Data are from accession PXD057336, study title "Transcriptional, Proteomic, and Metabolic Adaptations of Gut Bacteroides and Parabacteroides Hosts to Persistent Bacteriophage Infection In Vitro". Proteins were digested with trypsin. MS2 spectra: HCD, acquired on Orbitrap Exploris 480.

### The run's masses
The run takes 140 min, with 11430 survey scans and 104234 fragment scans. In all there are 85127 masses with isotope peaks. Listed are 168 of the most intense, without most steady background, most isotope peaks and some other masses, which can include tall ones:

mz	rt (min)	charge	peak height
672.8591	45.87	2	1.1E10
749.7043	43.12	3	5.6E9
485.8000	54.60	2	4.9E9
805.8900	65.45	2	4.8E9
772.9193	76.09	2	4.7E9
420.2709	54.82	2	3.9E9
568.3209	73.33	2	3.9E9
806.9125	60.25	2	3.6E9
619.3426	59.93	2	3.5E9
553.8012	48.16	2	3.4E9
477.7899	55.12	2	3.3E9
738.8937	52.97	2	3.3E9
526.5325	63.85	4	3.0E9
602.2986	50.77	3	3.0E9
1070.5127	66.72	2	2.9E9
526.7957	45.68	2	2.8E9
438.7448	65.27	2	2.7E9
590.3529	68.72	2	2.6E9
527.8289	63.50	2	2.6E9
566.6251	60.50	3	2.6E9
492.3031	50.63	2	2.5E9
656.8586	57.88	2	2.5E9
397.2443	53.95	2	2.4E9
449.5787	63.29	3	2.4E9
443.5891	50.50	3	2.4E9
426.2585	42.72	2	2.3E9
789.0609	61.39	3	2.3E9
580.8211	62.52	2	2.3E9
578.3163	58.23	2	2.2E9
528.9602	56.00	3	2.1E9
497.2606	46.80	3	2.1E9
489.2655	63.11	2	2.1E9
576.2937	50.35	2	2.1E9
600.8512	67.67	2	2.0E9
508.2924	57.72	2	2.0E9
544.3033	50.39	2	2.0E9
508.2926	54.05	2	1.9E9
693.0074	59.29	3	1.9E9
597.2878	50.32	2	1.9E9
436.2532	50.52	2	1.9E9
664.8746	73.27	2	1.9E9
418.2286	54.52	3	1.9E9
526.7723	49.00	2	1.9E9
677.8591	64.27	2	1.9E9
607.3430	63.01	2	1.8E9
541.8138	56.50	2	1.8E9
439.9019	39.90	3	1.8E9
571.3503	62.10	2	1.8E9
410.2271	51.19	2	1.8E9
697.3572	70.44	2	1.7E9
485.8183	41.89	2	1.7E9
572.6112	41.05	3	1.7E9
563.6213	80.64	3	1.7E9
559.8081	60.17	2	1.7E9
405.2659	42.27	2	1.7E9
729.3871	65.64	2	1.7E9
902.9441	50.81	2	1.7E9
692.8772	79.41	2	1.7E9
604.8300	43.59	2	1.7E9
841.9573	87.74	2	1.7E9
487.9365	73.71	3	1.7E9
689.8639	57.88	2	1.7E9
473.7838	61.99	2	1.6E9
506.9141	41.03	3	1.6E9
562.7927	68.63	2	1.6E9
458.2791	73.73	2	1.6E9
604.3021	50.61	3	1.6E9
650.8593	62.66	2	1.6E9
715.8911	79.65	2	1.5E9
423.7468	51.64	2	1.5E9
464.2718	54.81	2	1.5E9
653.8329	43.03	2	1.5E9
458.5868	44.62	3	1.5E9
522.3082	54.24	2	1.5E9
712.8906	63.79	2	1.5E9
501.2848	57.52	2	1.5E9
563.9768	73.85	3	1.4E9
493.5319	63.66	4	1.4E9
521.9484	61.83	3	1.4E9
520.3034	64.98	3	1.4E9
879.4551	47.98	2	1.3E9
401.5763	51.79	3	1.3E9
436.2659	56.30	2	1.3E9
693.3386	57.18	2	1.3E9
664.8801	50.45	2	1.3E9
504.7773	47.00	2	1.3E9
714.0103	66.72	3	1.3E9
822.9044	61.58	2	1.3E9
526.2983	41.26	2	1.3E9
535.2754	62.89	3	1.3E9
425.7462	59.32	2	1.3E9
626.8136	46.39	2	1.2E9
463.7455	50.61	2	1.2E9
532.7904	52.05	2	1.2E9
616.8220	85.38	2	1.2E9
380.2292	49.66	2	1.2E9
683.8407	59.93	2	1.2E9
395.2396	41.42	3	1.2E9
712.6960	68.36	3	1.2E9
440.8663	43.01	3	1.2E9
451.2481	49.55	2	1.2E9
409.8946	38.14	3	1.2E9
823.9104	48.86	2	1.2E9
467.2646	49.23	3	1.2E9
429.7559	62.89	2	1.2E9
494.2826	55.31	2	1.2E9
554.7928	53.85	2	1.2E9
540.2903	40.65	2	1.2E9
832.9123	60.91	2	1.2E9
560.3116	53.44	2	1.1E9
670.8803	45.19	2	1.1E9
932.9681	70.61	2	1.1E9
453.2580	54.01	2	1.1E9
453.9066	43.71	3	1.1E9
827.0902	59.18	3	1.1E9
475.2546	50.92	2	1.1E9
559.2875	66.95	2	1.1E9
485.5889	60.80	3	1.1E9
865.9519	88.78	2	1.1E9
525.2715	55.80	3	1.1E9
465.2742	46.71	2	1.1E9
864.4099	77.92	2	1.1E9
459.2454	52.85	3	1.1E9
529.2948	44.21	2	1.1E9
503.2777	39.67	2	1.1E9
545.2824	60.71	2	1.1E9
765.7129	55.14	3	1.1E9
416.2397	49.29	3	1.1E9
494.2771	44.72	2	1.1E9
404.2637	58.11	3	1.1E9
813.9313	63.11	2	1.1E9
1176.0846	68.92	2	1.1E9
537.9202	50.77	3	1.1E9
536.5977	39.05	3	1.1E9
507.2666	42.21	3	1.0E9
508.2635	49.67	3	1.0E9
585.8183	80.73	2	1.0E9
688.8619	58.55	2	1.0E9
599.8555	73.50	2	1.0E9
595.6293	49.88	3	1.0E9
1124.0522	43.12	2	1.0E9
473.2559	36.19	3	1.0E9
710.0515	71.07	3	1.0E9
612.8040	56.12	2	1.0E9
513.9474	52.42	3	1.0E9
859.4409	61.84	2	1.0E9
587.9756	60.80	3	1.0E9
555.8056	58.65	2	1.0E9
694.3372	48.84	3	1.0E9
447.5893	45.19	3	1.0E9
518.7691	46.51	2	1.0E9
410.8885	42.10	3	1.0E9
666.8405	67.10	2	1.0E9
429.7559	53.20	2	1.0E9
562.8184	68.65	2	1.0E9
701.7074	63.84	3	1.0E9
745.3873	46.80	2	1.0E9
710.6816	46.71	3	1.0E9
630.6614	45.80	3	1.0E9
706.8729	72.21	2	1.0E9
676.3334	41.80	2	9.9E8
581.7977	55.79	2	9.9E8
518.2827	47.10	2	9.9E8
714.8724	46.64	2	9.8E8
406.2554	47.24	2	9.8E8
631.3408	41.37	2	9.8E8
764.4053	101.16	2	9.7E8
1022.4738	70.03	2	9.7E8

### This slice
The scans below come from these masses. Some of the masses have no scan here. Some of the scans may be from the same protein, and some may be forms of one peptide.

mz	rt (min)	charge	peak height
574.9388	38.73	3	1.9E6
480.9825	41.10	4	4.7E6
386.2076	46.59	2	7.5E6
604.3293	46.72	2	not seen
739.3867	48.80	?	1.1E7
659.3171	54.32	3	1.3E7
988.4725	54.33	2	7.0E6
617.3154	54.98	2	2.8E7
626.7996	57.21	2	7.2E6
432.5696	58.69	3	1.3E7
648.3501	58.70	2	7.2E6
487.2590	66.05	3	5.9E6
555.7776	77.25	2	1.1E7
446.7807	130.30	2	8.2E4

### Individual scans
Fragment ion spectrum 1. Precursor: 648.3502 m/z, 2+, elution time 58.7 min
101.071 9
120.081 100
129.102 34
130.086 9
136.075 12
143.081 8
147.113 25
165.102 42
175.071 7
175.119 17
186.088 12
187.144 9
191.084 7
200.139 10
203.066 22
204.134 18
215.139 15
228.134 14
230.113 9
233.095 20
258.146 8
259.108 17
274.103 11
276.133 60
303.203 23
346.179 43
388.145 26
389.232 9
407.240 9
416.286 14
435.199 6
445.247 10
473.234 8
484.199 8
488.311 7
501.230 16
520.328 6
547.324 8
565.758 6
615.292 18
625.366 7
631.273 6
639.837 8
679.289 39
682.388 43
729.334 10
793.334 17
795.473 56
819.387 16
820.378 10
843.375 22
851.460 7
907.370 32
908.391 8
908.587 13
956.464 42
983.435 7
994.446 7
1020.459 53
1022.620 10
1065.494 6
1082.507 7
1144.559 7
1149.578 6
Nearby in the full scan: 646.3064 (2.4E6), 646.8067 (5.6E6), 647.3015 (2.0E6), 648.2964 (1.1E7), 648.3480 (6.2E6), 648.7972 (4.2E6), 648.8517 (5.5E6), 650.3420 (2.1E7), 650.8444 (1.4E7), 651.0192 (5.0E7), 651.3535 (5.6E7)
Fragment matches: y(1) +K = 147.113; y(4) +VLE = 488.311; y(5) +H = 625.366; y(6) +G = 682.388; y(7) +I = 795.473; y(10)^2+ +ANI = 547.324; b(2) +SD = 203.066; b(3) +A = 274.103; b(4) +N = 388.145; b(5) +I = 501.230; b(11) = 1149.578; y(1)-H2O = 129.102; y(1)-NH3 = 130.086; y(2)-H2O = 258.146; b(5)-NH3 = 484.199; a(2) = 175.071; a(5) = 473.234; parent-NH3^2+ = 639.837; internal IGHV = 407.240
Possible identities: {"SDANIIGHVLEK": "99%"}
Source protein: TonB-dependent receptor (DW712_06410, A0A414LGC4, Bacteroides intestinalis)
Likely interfering peptide: FQLNNPM(ox)MER (2+), giving y(1) = 175.119; b(2) = 276.133; y(3) = 435.199; y(5) = 679.289; y(6) = 793.334; y(7) = 907.370; y(8) = 1020.459

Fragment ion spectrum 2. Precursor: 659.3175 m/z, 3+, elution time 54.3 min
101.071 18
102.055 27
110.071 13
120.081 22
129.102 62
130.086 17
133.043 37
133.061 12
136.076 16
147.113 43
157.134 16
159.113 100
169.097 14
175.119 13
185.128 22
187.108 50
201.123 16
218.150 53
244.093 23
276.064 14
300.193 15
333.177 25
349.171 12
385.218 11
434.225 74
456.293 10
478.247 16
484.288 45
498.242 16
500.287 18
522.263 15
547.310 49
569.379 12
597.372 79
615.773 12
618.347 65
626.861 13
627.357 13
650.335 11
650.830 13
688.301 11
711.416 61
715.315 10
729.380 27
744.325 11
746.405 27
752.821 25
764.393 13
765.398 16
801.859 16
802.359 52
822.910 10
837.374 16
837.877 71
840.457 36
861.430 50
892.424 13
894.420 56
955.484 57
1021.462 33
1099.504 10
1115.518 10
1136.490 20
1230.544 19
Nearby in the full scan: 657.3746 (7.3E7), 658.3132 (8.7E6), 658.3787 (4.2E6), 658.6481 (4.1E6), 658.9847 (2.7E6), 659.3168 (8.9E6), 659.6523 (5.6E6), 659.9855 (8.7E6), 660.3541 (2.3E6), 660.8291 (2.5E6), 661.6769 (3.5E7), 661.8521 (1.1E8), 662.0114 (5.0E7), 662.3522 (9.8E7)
Fragment matches: y(1) +K = 147.113; y(2) +A = 218.150; y(3) +D = 333.177; y(4) +T = 434.225; y(5) +I = 547.310; y(6) +A = 618.347; y(7) +Q = 746.405; y(8) +D = 861.430; y(9) +C(cam) = 1021.462; y(10) +D = 1136.490; b(3) +IRD = 385.218; b(4) +V = 484.288; b(5) +L = 597.372; b(6) +N = 711.416; b(7) +E = 840.457; b(8) +D = 955.484; b(8)^2+ = 478.247; b(9) +C(cam) = 1115.518; b(10) +D = 1230.544; b(10)^2+ = 615.773; y(1)-H2O = 129.102; y(1)-NH3 = 130.086; y(2)-NH3 = 201.123; y(7)-NH3 = 729.380; a(4) = 456.293; a(5) = 569.379; internal AI-CO = 157.134; internal AI = 185.128; internal NE = 244.093; internal DC(cam) = 276.064; imm(Q) = 101.071; imm(E) = 102.055; imm(C(cam)) = 133.043
Possible identities: {"IRDVLNEDC(cam)DQAITDAK": "99%"}
Source protein: Ferrous iron transport protein B (feoB, A0A6N2XJX7, Bacteroides intestinalis)

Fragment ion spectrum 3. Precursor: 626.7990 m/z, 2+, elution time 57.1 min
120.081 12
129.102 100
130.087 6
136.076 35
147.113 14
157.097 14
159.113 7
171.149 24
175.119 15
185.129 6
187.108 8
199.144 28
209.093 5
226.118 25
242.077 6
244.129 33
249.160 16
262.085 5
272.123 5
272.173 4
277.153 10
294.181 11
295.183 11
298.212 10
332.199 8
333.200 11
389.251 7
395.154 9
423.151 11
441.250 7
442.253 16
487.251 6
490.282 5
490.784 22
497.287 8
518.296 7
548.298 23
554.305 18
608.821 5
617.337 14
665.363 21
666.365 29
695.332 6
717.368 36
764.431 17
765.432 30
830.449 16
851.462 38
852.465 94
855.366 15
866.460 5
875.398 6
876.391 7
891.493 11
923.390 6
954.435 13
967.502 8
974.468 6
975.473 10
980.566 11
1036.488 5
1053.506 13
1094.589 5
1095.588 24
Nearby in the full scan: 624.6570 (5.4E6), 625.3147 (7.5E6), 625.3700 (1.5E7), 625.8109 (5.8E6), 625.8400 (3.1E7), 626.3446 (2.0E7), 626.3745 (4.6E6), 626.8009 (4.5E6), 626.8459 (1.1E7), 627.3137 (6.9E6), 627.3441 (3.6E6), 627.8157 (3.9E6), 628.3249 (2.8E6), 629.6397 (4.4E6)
Fragment matches: y(1) +R = 175.119; y(2) +P = 272.173; y(5) +PGA = 497.287; y(6) +G = 554.305; y(7) +Y = 717.368; y(8) +I = 830.449; b(4) = 423.151; b(3)-H2O = 242.077; a(4) = 395.154; imm(Y) = 136.076
Possible identities: {"DSGYIYGPGAPR": "90%"}
Source protein: TonB-dependent receptor (DW712_06410, A0A414LGC4, Bacteroides intestinalis)
Likely interfering peptide: GVDKSVFETLR (2+), giving b(2) = 157.097; b(3) = 272.123; y(3) = 389.251; b(5) = 487.251; y(4) = 518.296; y(5) = 665.363; y(6) = 764.431; y(7) = 851.462; y(9) = 1094.589

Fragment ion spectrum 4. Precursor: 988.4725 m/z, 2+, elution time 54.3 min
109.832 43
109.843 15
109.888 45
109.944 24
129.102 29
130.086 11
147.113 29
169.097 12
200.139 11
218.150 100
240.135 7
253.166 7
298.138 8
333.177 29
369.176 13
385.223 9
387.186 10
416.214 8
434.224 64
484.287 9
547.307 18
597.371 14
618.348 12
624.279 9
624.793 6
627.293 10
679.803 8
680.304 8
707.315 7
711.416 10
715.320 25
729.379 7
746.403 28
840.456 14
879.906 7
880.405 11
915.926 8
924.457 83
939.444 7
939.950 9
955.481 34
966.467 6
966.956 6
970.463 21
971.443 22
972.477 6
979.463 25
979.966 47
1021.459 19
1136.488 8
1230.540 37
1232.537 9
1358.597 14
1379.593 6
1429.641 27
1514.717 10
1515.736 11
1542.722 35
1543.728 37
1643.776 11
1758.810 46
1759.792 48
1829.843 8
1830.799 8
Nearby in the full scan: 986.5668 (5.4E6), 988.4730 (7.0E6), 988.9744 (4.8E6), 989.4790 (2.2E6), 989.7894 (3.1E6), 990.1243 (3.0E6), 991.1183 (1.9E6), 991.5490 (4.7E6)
The same neutral mass as scan 2, at another charge and at about the same time. Recurring here: scan 2's y(2), y(3), y(4), y(5), y(6), y(7), y(9) and y(10).
Fragment matches: y(1) +K = 147.113; y(2) +A = 218.150; y(3) +D = 333.177; y(4) +T = 434.224; y(5) +I = 547.307; y(6) +A = 618.348; y(7) +Q = 746.403; y(9) +C(cam)D = 1021.459; y(10) +D = 1136.488; b(3) +IRD = 385.223; b(4) +V = 484.287; b(5) +L = 597.371; b(6) +N = 711.416; b(7) +E = 840.456; b(8) +D = 955.481; b(10) +C(cam)D = 1230.540; b(11) +Q = 1358.597; b(11)^2+ = 679.803; b(12) +A = 1429.641; b(12)^2+ = 715.320; b(13) +I = 1542.722; b(14) +T = 1643.776; b(15) +D = 1758.810; b(15)^2+ = 879.906; b(16) +A = 1829.843; y(1)-H2O = 129.102; y(1)-NH3 = 130.086; y(2)-H2O = 200.139; y(4)-H2O = 416.214; y(7)-NH3 = 729.379; b(2)-NH3 = 253.166; a(13) = 1514.717; parent-H2O^2+ = 979.463; parent-NH3^2+ = 979.966; b(11)^2+ isotope = 680.304; b(15)^2+ isotope = 880.405; b(13) isotope = 1543.728
Possible identities: {"IRDVLNEDC(cam)DQAITDAK": "99%"}
Source protein: Ferrous iron transport protein B (feoB, A0A6N2XJX7, Bacteroides intestinalis)

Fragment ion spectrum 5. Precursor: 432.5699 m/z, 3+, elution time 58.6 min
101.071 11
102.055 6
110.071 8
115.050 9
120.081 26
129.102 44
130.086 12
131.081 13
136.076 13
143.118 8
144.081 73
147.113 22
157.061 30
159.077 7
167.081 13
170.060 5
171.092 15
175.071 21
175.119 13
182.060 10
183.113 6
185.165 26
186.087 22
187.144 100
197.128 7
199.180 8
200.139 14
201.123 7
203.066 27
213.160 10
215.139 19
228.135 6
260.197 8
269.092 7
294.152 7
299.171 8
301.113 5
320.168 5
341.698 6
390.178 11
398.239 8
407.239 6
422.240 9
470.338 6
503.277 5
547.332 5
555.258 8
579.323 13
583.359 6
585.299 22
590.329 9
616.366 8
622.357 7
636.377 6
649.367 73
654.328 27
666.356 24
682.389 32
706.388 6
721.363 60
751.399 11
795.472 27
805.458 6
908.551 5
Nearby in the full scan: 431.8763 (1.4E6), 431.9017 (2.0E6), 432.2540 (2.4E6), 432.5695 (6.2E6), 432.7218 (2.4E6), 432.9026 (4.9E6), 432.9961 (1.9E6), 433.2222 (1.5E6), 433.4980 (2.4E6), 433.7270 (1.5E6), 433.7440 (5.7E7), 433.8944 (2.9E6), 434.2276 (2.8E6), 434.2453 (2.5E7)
Same neutral mass as scan 1, at another charge and at about the same time. The peaks in common include that scan's b(2), y(1), y(6) and y(7).
Fragment matches: y(1) +K = 147.113; y(6) = 682.389; y(6)^2+ = 341.698; y(7) +I = 795.472; y(7)^2+ = 398.239; y(8) +I = 908.551; b(2) +SD = 203.066; y(1)-H2O = 129.102; y(1)-NH3 = 130.086; a(2) = 175.071; imm(E) = 102.055; imm(H) = 110.071
Possible identities: {"SDANIIGHVLEK": "90%"}
Source protein: TonB-dependent receptor (DW712_06410, A0A414LGC4, Bacteroides intestinalis)

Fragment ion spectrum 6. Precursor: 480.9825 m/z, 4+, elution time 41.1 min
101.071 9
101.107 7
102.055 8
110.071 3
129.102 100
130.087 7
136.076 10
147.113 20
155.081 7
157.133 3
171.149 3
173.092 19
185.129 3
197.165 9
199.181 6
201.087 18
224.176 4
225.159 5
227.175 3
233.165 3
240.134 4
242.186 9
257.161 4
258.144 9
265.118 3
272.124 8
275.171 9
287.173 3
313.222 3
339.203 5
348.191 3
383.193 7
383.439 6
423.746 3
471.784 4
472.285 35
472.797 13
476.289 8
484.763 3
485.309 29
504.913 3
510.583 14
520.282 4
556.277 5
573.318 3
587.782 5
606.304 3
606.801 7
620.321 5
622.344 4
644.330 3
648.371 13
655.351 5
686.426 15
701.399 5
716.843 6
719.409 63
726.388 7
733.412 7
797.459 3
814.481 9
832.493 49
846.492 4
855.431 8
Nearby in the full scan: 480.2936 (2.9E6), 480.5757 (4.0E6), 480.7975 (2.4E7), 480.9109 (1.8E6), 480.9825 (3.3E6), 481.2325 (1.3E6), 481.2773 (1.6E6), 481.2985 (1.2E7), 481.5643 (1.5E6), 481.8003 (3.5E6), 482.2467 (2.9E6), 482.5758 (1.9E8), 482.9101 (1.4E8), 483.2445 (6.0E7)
Fragment matches: y(10)^2+ = 556.277; y(11)^2+ +T = 606.801; y(13)^2+ +GY = 716.843; y(14)^3+ +P = 510.583; y(2)-NH3 = 257.161; a(1) = 102.055; a(2) = 265.118; imm(K) = 101.107; imm(H) = 110.071; imm(Y) = 136.076
Possible identities: {"EYVPGYTGGAHKEEEVR": "90%"}
Source protein: Ferrous iron transport protein B (feoB, A0A6N2XJX7, Bacteroides intestinalis)
Likely interfering peptide: KLAYPIQK (2+), giving y(1) = 147.113; b(2) = 242.186; y(2) = 275.171; b(3) = 313.222; b(4) = 476.289; y(4) = 485.309; y(5) = 648.371; b(6) = 686.426; y(6) = 719.409; b(7) = 814.481; y(7) = 832.493

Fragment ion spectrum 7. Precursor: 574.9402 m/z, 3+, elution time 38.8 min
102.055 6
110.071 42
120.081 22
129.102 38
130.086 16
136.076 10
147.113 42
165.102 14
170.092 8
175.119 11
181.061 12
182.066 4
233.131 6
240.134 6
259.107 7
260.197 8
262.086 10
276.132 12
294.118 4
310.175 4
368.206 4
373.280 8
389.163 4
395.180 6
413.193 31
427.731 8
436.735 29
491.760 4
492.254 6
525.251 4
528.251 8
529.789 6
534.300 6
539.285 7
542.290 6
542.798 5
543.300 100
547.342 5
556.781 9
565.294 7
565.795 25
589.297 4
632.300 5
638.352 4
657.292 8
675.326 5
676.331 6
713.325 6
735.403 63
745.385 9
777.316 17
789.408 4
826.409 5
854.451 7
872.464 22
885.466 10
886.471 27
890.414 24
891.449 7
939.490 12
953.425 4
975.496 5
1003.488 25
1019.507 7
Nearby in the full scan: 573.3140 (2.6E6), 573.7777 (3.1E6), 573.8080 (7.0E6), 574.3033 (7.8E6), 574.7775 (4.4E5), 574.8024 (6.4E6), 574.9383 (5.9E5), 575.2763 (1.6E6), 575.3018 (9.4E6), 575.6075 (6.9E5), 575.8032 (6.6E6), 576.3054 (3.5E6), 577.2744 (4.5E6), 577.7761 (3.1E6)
Fragment matches: y(1) +R = 175.119; y(4) +SEH = 528.251; y(5) +E = 657.292; b(9) = 953.425; b(10)-NH3^2+ = 525.251; imm(E) = 102.055; imm(H) = 110.071
Possible identities: {"ADHALTTENLESEHR": "70%"}
Source protein: N-acetylmuramoyl-L-alanine amidase (DW712_13765, A0A414L9E2, Bacteroides intestinalis), if the peptide is right
Likely interfering peptide: FQHPVAGTYK (2+), giving y(1) = 147.113; b(2) = 276.132; y(2) = 310.175; b(3) = 413.193; y(5) = 539.285; y(6) = 638.352; y(7) = 735.403; y(8) = 872.464

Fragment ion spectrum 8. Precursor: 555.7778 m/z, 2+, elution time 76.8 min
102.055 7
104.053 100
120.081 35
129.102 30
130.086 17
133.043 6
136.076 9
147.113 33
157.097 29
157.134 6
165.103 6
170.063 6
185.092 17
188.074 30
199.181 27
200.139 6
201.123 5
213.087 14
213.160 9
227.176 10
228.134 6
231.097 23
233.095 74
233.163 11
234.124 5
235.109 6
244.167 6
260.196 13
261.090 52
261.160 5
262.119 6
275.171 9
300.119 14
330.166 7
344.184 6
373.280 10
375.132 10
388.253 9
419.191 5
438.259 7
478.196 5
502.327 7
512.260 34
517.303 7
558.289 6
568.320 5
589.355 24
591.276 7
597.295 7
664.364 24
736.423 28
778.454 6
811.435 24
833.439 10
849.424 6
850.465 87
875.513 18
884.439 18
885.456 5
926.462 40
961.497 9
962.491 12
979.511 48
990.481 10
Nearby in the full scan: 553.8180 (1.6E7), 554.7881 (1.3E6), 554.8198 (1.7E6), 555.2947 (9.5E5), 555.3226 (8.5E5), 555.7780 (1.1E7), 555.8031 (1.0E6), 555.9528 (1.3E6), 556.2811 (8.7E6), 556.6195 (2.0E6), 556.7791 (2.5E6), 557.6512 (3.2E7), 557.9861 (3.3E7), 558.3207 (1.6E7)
Fragment matches: y(1) +K = 147.113; y(3) +GA = 275.171; y(4) +L = 388.253; y(5) +E = 517.303; y(6) +F = 664.364; y(7) +F = 811.435; y(8) +D = 926.462; y(9)^2+ +P = 512.260; b(2) +SP = 185.092; b(3) +D = 300.119; y(1)-H2O = 129.102; y(1)-NH3 = 130.086; y(2)-H2O = 200.139; y(2)-NH3 = 201.123; a(2) = 157.097; imm(E) = 102.055; imm(F) = 120.081
Possible identities: {"SPDFFELGAK": "99%"}
Source protein: TonB-dependent receptor (DW712_06410, A0A414LGC4, Bacteroides intestinalis)
Likely interfering peptide: MENFSELIK (2+), giving y(2) = 260.196; b(2) = 261.090; y(3) = 373.280; b(3) = 375.132; y(5) = 589.355; y(6) = 736.423; y(7) = 850.465; y(8) = 979.511

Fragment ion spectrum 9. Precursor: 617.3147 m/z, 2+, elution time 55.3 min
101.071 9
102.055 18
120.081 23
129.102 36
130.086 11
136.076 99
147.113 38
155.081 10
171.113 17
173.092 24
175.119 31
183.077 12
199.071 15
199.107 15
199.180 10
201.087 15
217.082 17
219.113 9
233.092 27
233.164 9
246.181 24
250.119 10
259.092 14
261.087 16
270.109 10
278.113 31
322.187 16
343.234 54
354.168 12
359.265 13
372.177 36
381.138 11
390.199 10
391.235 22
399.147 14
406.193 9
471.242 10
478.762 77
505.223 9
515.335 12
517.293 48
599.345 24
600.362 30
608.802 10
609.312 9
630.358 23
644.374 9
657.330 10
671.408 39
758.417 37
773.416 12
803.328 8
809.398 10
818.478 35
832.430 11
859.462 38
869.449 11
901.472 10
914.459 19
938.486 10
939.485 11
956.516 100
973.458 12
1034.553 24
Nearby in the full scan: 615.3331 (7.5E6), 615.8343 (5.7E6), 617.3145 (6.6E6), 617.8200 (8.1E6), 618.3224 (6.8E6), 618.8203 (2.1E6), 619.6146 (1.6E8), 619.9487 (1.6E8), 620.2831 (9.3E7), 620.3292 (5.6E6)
Fragment matches: y(1) +R = 175.119; y(4) +INI = 515.335; y(5) +D = 630.358; y(6) +Q = 758.417; y(7) +T = 859.462; y(8) +P = 956.516; y(8)^2+ = 478.762; b(2) +YN = 278.113; y(8)-NH3 = 939.485; b(2)-NH3 = 261.087; a(2) = 250.119; parent-NH3^2+ = 608.802; imm(Q) = 101.071; imm(Y) = 136.076
Possible identities: {"YNPTQDINIR": "95%"}
Source protein: TonB-dependent receptor (DW712_06410, A0A414LGC4, Bacteroides intestinalis)

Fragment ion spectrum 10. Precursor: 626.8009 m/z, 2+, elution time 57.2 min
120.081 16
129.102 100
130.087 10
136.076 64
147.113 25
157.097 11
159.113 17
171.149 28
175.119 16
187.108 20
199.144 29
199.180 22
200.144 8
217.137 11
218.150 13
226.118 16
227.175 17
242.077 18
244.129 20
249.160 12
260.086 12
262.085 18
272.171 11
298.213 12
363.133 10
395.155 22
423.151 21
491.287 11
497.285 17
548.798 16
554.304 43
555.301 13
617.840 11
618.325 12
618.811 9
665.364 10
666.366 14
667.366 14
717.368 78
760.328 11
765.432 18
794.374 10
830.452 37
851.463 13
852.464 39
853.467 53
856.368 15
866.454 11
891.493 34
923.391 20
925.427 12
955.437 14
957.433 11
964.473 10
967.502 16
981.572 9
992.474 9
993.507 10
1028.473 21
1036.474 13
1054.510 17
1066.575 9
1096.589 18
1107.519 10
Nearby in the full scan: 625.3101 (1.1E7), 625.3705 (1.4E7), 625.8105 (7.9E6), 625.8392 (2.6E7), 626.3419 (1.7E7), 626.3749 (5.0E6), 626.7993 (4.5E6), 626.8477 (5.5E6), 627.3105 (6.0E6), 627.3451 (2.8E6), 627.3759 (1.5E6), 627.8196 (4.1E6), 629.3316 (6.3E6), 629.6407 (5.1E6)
Same precursor as scan 3 and at about the same time. Recurring here: that scan's b(4), y(1), y(2), y(5), y(6), y(7) and y(8).
Fragment matches: y(1) +R = 175.119; y(2) +P = 272.171; y(5) +PGA = 497.285; y(6) +G = 554.304; y(7) +Y = 717.368; y(8) +I = 830.452; y(9) +Y = 993.507; b(3) +DSG = 260.086; b(4) +Y = 423.151; b(3)-H2O = 242.077; a(4) = 395.155; internal PGA = 226.118; imm(Y) = 136.076
Possible identities: {"DSGYIYGPGAPR": "99%"}
Source protein: TonB-dependent receptor (DW712_06410, A0A414LGC4, Bacteroides intestinalis)

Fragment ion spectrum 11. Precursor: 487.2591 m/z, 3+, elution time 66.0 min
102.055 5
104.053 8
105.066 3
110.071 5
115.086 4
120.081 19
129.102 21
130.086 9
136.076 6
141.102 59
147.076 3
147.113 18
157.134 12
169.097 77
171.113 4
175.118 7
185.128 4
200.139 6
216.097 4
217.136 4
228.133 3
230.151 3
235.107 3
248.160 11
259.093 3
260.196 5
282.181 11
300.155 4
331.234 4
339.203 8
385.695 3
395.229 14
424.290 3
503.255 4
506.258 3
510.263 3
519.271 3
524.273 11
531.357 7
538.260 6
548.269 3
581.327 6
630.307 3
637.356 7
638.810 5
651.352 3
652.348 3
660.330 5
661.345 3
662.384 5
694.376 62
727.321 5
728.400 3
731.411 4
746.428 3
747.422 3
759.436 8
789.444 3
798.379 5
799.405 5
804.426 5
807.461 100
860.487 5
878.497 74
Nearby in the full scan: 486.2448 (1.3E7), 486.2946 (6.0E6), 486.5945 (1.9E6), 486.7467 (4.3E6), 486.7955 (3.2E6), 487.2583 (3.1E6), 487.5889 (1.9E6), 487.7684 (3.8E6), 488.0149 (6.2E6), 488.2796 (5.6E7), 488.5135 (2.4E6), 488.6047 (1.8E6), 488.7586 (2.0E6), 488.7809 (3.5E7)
Fragment matches: y(1) +K = 147.113; y(2) +L = 260.196; y(3) +A = 331.234; y(5) +TV = 531.357; y(6) +M = 662.384; y(11)^2+ = 651.352; b(5) = 538.260; b(7) +PY = 798.379; y(1)-H2O = 129.102; y(1)-NH3 = 130.086; a(5) = 510.263; imm(E) = 102.055; imm(M) = 104.053; imm(H) = 110.071; imm(Y) = 136.076
Possible identities: {"TGEHLPYMTVALK": "90%"}
Source protein: TonB-dependent receptor (DW712_06410, A0A414LGC4, Bacteroides intestinalis)

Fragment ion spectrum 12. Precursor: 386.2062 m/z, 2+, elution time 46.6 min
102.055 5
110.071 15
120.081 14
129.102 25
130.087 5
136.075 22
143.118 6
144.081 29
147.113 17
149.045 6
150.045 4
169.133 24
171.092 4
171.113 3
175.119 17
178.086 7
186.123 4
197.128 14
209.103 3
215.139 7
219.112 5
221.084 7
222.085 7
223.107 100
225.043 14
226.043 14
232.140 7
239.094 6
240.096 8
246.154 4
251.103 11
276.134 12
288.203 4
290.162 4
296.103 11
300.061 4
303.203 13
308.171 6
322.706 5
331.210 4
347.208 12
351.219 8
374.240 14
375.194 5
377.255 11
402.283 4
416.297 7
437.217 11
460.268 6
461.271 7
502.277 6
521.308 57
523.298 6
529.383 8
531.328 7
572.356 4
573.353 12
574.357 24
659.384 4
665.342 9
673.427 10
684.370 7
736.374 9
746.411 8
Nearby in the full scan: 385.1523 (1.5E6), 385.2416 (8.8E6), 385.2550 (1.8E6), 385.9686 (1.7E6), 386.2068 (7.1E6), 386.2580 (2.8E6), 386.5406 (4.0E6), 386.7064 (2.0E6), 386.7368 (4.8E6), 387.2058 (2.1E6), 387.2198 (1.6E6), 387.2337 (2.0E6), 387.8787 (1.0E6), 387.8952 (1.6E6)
Fragment matches: y(1) +K = 147.113; y(3) +GV = 303.203; y(4) +A = 374.240; y(5) +F = 521.308; y(6) +Y = 684.370; b(2) +SY = 251.103; y(1)-H2O = 129.102; y(1)-NH3 = 130.087; a(2) = 223.107; internal FAG = 276.134; imm(F) = 120.081; imm(Y) = 136.075
Possible identities: {"SYFAGVK": "99%"}
Source protein: TonB-dependent receptor (DW712_06410, A0A414LGC4, Bacteroides intestinalis)

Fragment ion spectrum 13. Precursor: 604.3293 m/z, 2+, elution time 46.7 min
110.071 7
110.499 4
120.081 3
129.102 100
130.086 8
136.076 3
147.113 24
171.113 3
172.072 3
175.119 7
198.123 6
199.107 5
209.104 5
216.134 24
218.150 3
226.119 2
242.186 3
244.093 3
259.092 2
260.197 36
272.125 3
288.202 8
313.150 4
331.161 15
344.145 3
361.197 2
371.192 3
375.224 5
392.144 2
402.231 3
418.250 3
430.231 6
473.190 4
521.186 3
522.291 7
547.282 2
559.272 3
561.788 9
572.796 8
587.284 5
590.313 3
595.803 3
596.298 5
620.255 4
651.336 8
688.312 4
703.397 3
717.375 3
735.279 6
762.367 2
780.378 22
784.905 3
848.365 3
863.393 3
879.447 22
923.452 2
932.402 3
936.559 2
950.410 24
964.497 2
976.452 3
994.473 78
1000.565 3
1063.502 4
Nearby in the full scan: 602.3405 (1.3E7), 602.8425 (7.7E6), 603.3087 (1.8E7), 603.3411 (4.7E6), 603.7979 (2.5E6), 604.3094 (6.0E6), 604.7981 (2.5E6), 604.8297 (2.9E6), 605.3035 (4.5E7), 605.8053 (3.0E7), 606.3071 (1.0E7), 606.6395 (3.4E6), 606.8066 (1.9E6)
Fragment matches: no assignments
Possible identities: not identified
Several fragments fit a peptide of similar m/z: SKDVEEFDIK (2+), giving y(1) = 147.113; b(2) = 216.134; y(2) = 260.197; b(3) = 331.161; y(3) = 375.224; b(4) = 430.231; y(4) = 522.291; b(5) = 559.272; y(5) = 651.336; b(6) = 688.312; y(6) = 780.378; y(7) = 879.447; b(8) = 950.410; y(8) = 994.473

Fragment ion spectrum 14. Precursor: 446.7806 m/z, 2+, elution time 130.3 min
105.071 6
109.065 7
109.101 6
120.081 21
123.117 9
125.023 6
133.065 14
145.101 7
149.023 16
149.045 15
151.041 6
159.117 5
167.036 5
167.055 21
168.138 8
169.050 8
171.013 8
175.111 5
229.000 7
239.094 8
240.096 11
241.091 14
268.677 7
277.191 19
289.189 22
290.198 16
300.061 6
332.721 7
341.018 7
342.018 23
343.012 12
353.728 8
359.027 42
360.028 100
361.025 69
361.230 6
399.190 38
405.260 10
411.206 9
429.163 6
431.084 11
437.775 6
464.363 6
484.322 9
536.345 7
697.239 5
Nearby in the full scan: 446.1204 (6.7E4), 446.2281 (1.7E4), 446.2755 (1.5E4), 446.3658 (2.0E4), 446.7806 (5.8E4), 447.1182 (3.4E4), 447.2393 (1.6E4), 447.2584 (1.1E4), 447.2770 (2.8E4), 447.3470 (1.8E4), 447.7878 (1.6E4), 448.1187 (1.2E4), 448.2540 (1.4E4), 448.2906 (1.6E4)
Fragment matches: no assignments
Possible identities: unidentified

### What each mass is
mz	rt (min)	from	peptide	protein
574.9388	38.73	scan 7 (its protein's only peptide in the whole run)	ADHALTTENLESEHR (uncertain)	N-acetylmuramoyl-L-alanine amidase (A0A414L9E2), if the peptide is right (rests on one peptide)
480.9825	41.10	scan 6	EYVPGYTGGAHKEEEVR	feoB
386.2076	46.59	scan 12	SYFAGVK	TonB-dependent receptor (A0A414LGC4)
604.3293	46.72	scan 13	unknown	-
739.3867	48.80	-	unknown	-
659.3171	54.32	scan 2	IRDVLNEDC(cam)DQAITDAK	feoB
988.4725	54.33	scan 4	IRDVLNEDC(cam)DQAITDAK	feoB
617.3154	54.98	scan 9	YNPTQDINIR	TonB-dependent receptor (A0A414LGC4)
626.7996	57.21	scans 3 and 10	DSGYIYGPGAPR	TonB-dependent receptor (A0A414LGC4)
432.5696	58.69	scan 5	SDANIIGHVLEK	TonB-dependent receptor (A0A414LGC4)
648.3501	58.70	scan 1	SDANIIGHVLEK	TonB-dependent receptor (A0A414LGC4)
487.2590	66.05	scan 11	TGEHLPYMTVALK	TonB-dependent receptor (A0A414LGC4)
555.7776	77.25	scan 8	SPDFFELGAK	TonB-dependent receptor (A0A414LGC4)
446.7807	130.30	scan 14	unknown	-

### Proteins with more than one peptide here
- Scans 1, 3, 5, 8, 9, 10, 11 and 12: 6 peptides of TonB-dependent receptor (DW712_06410, A0A414LGC4, Bacteroides intestinalis). These scans cover residues 28-39, 41-53, 530-539, 741-750 and 786-804 of its 807 residues.
- Scans 2, 4 and 6: 2 peptides of Ferrous iron transport protein B (feoB, A0A6N2XJX7, Bacteroides intestinalis). These scans cover residues 297-313 and 390-406 of its 823 residues.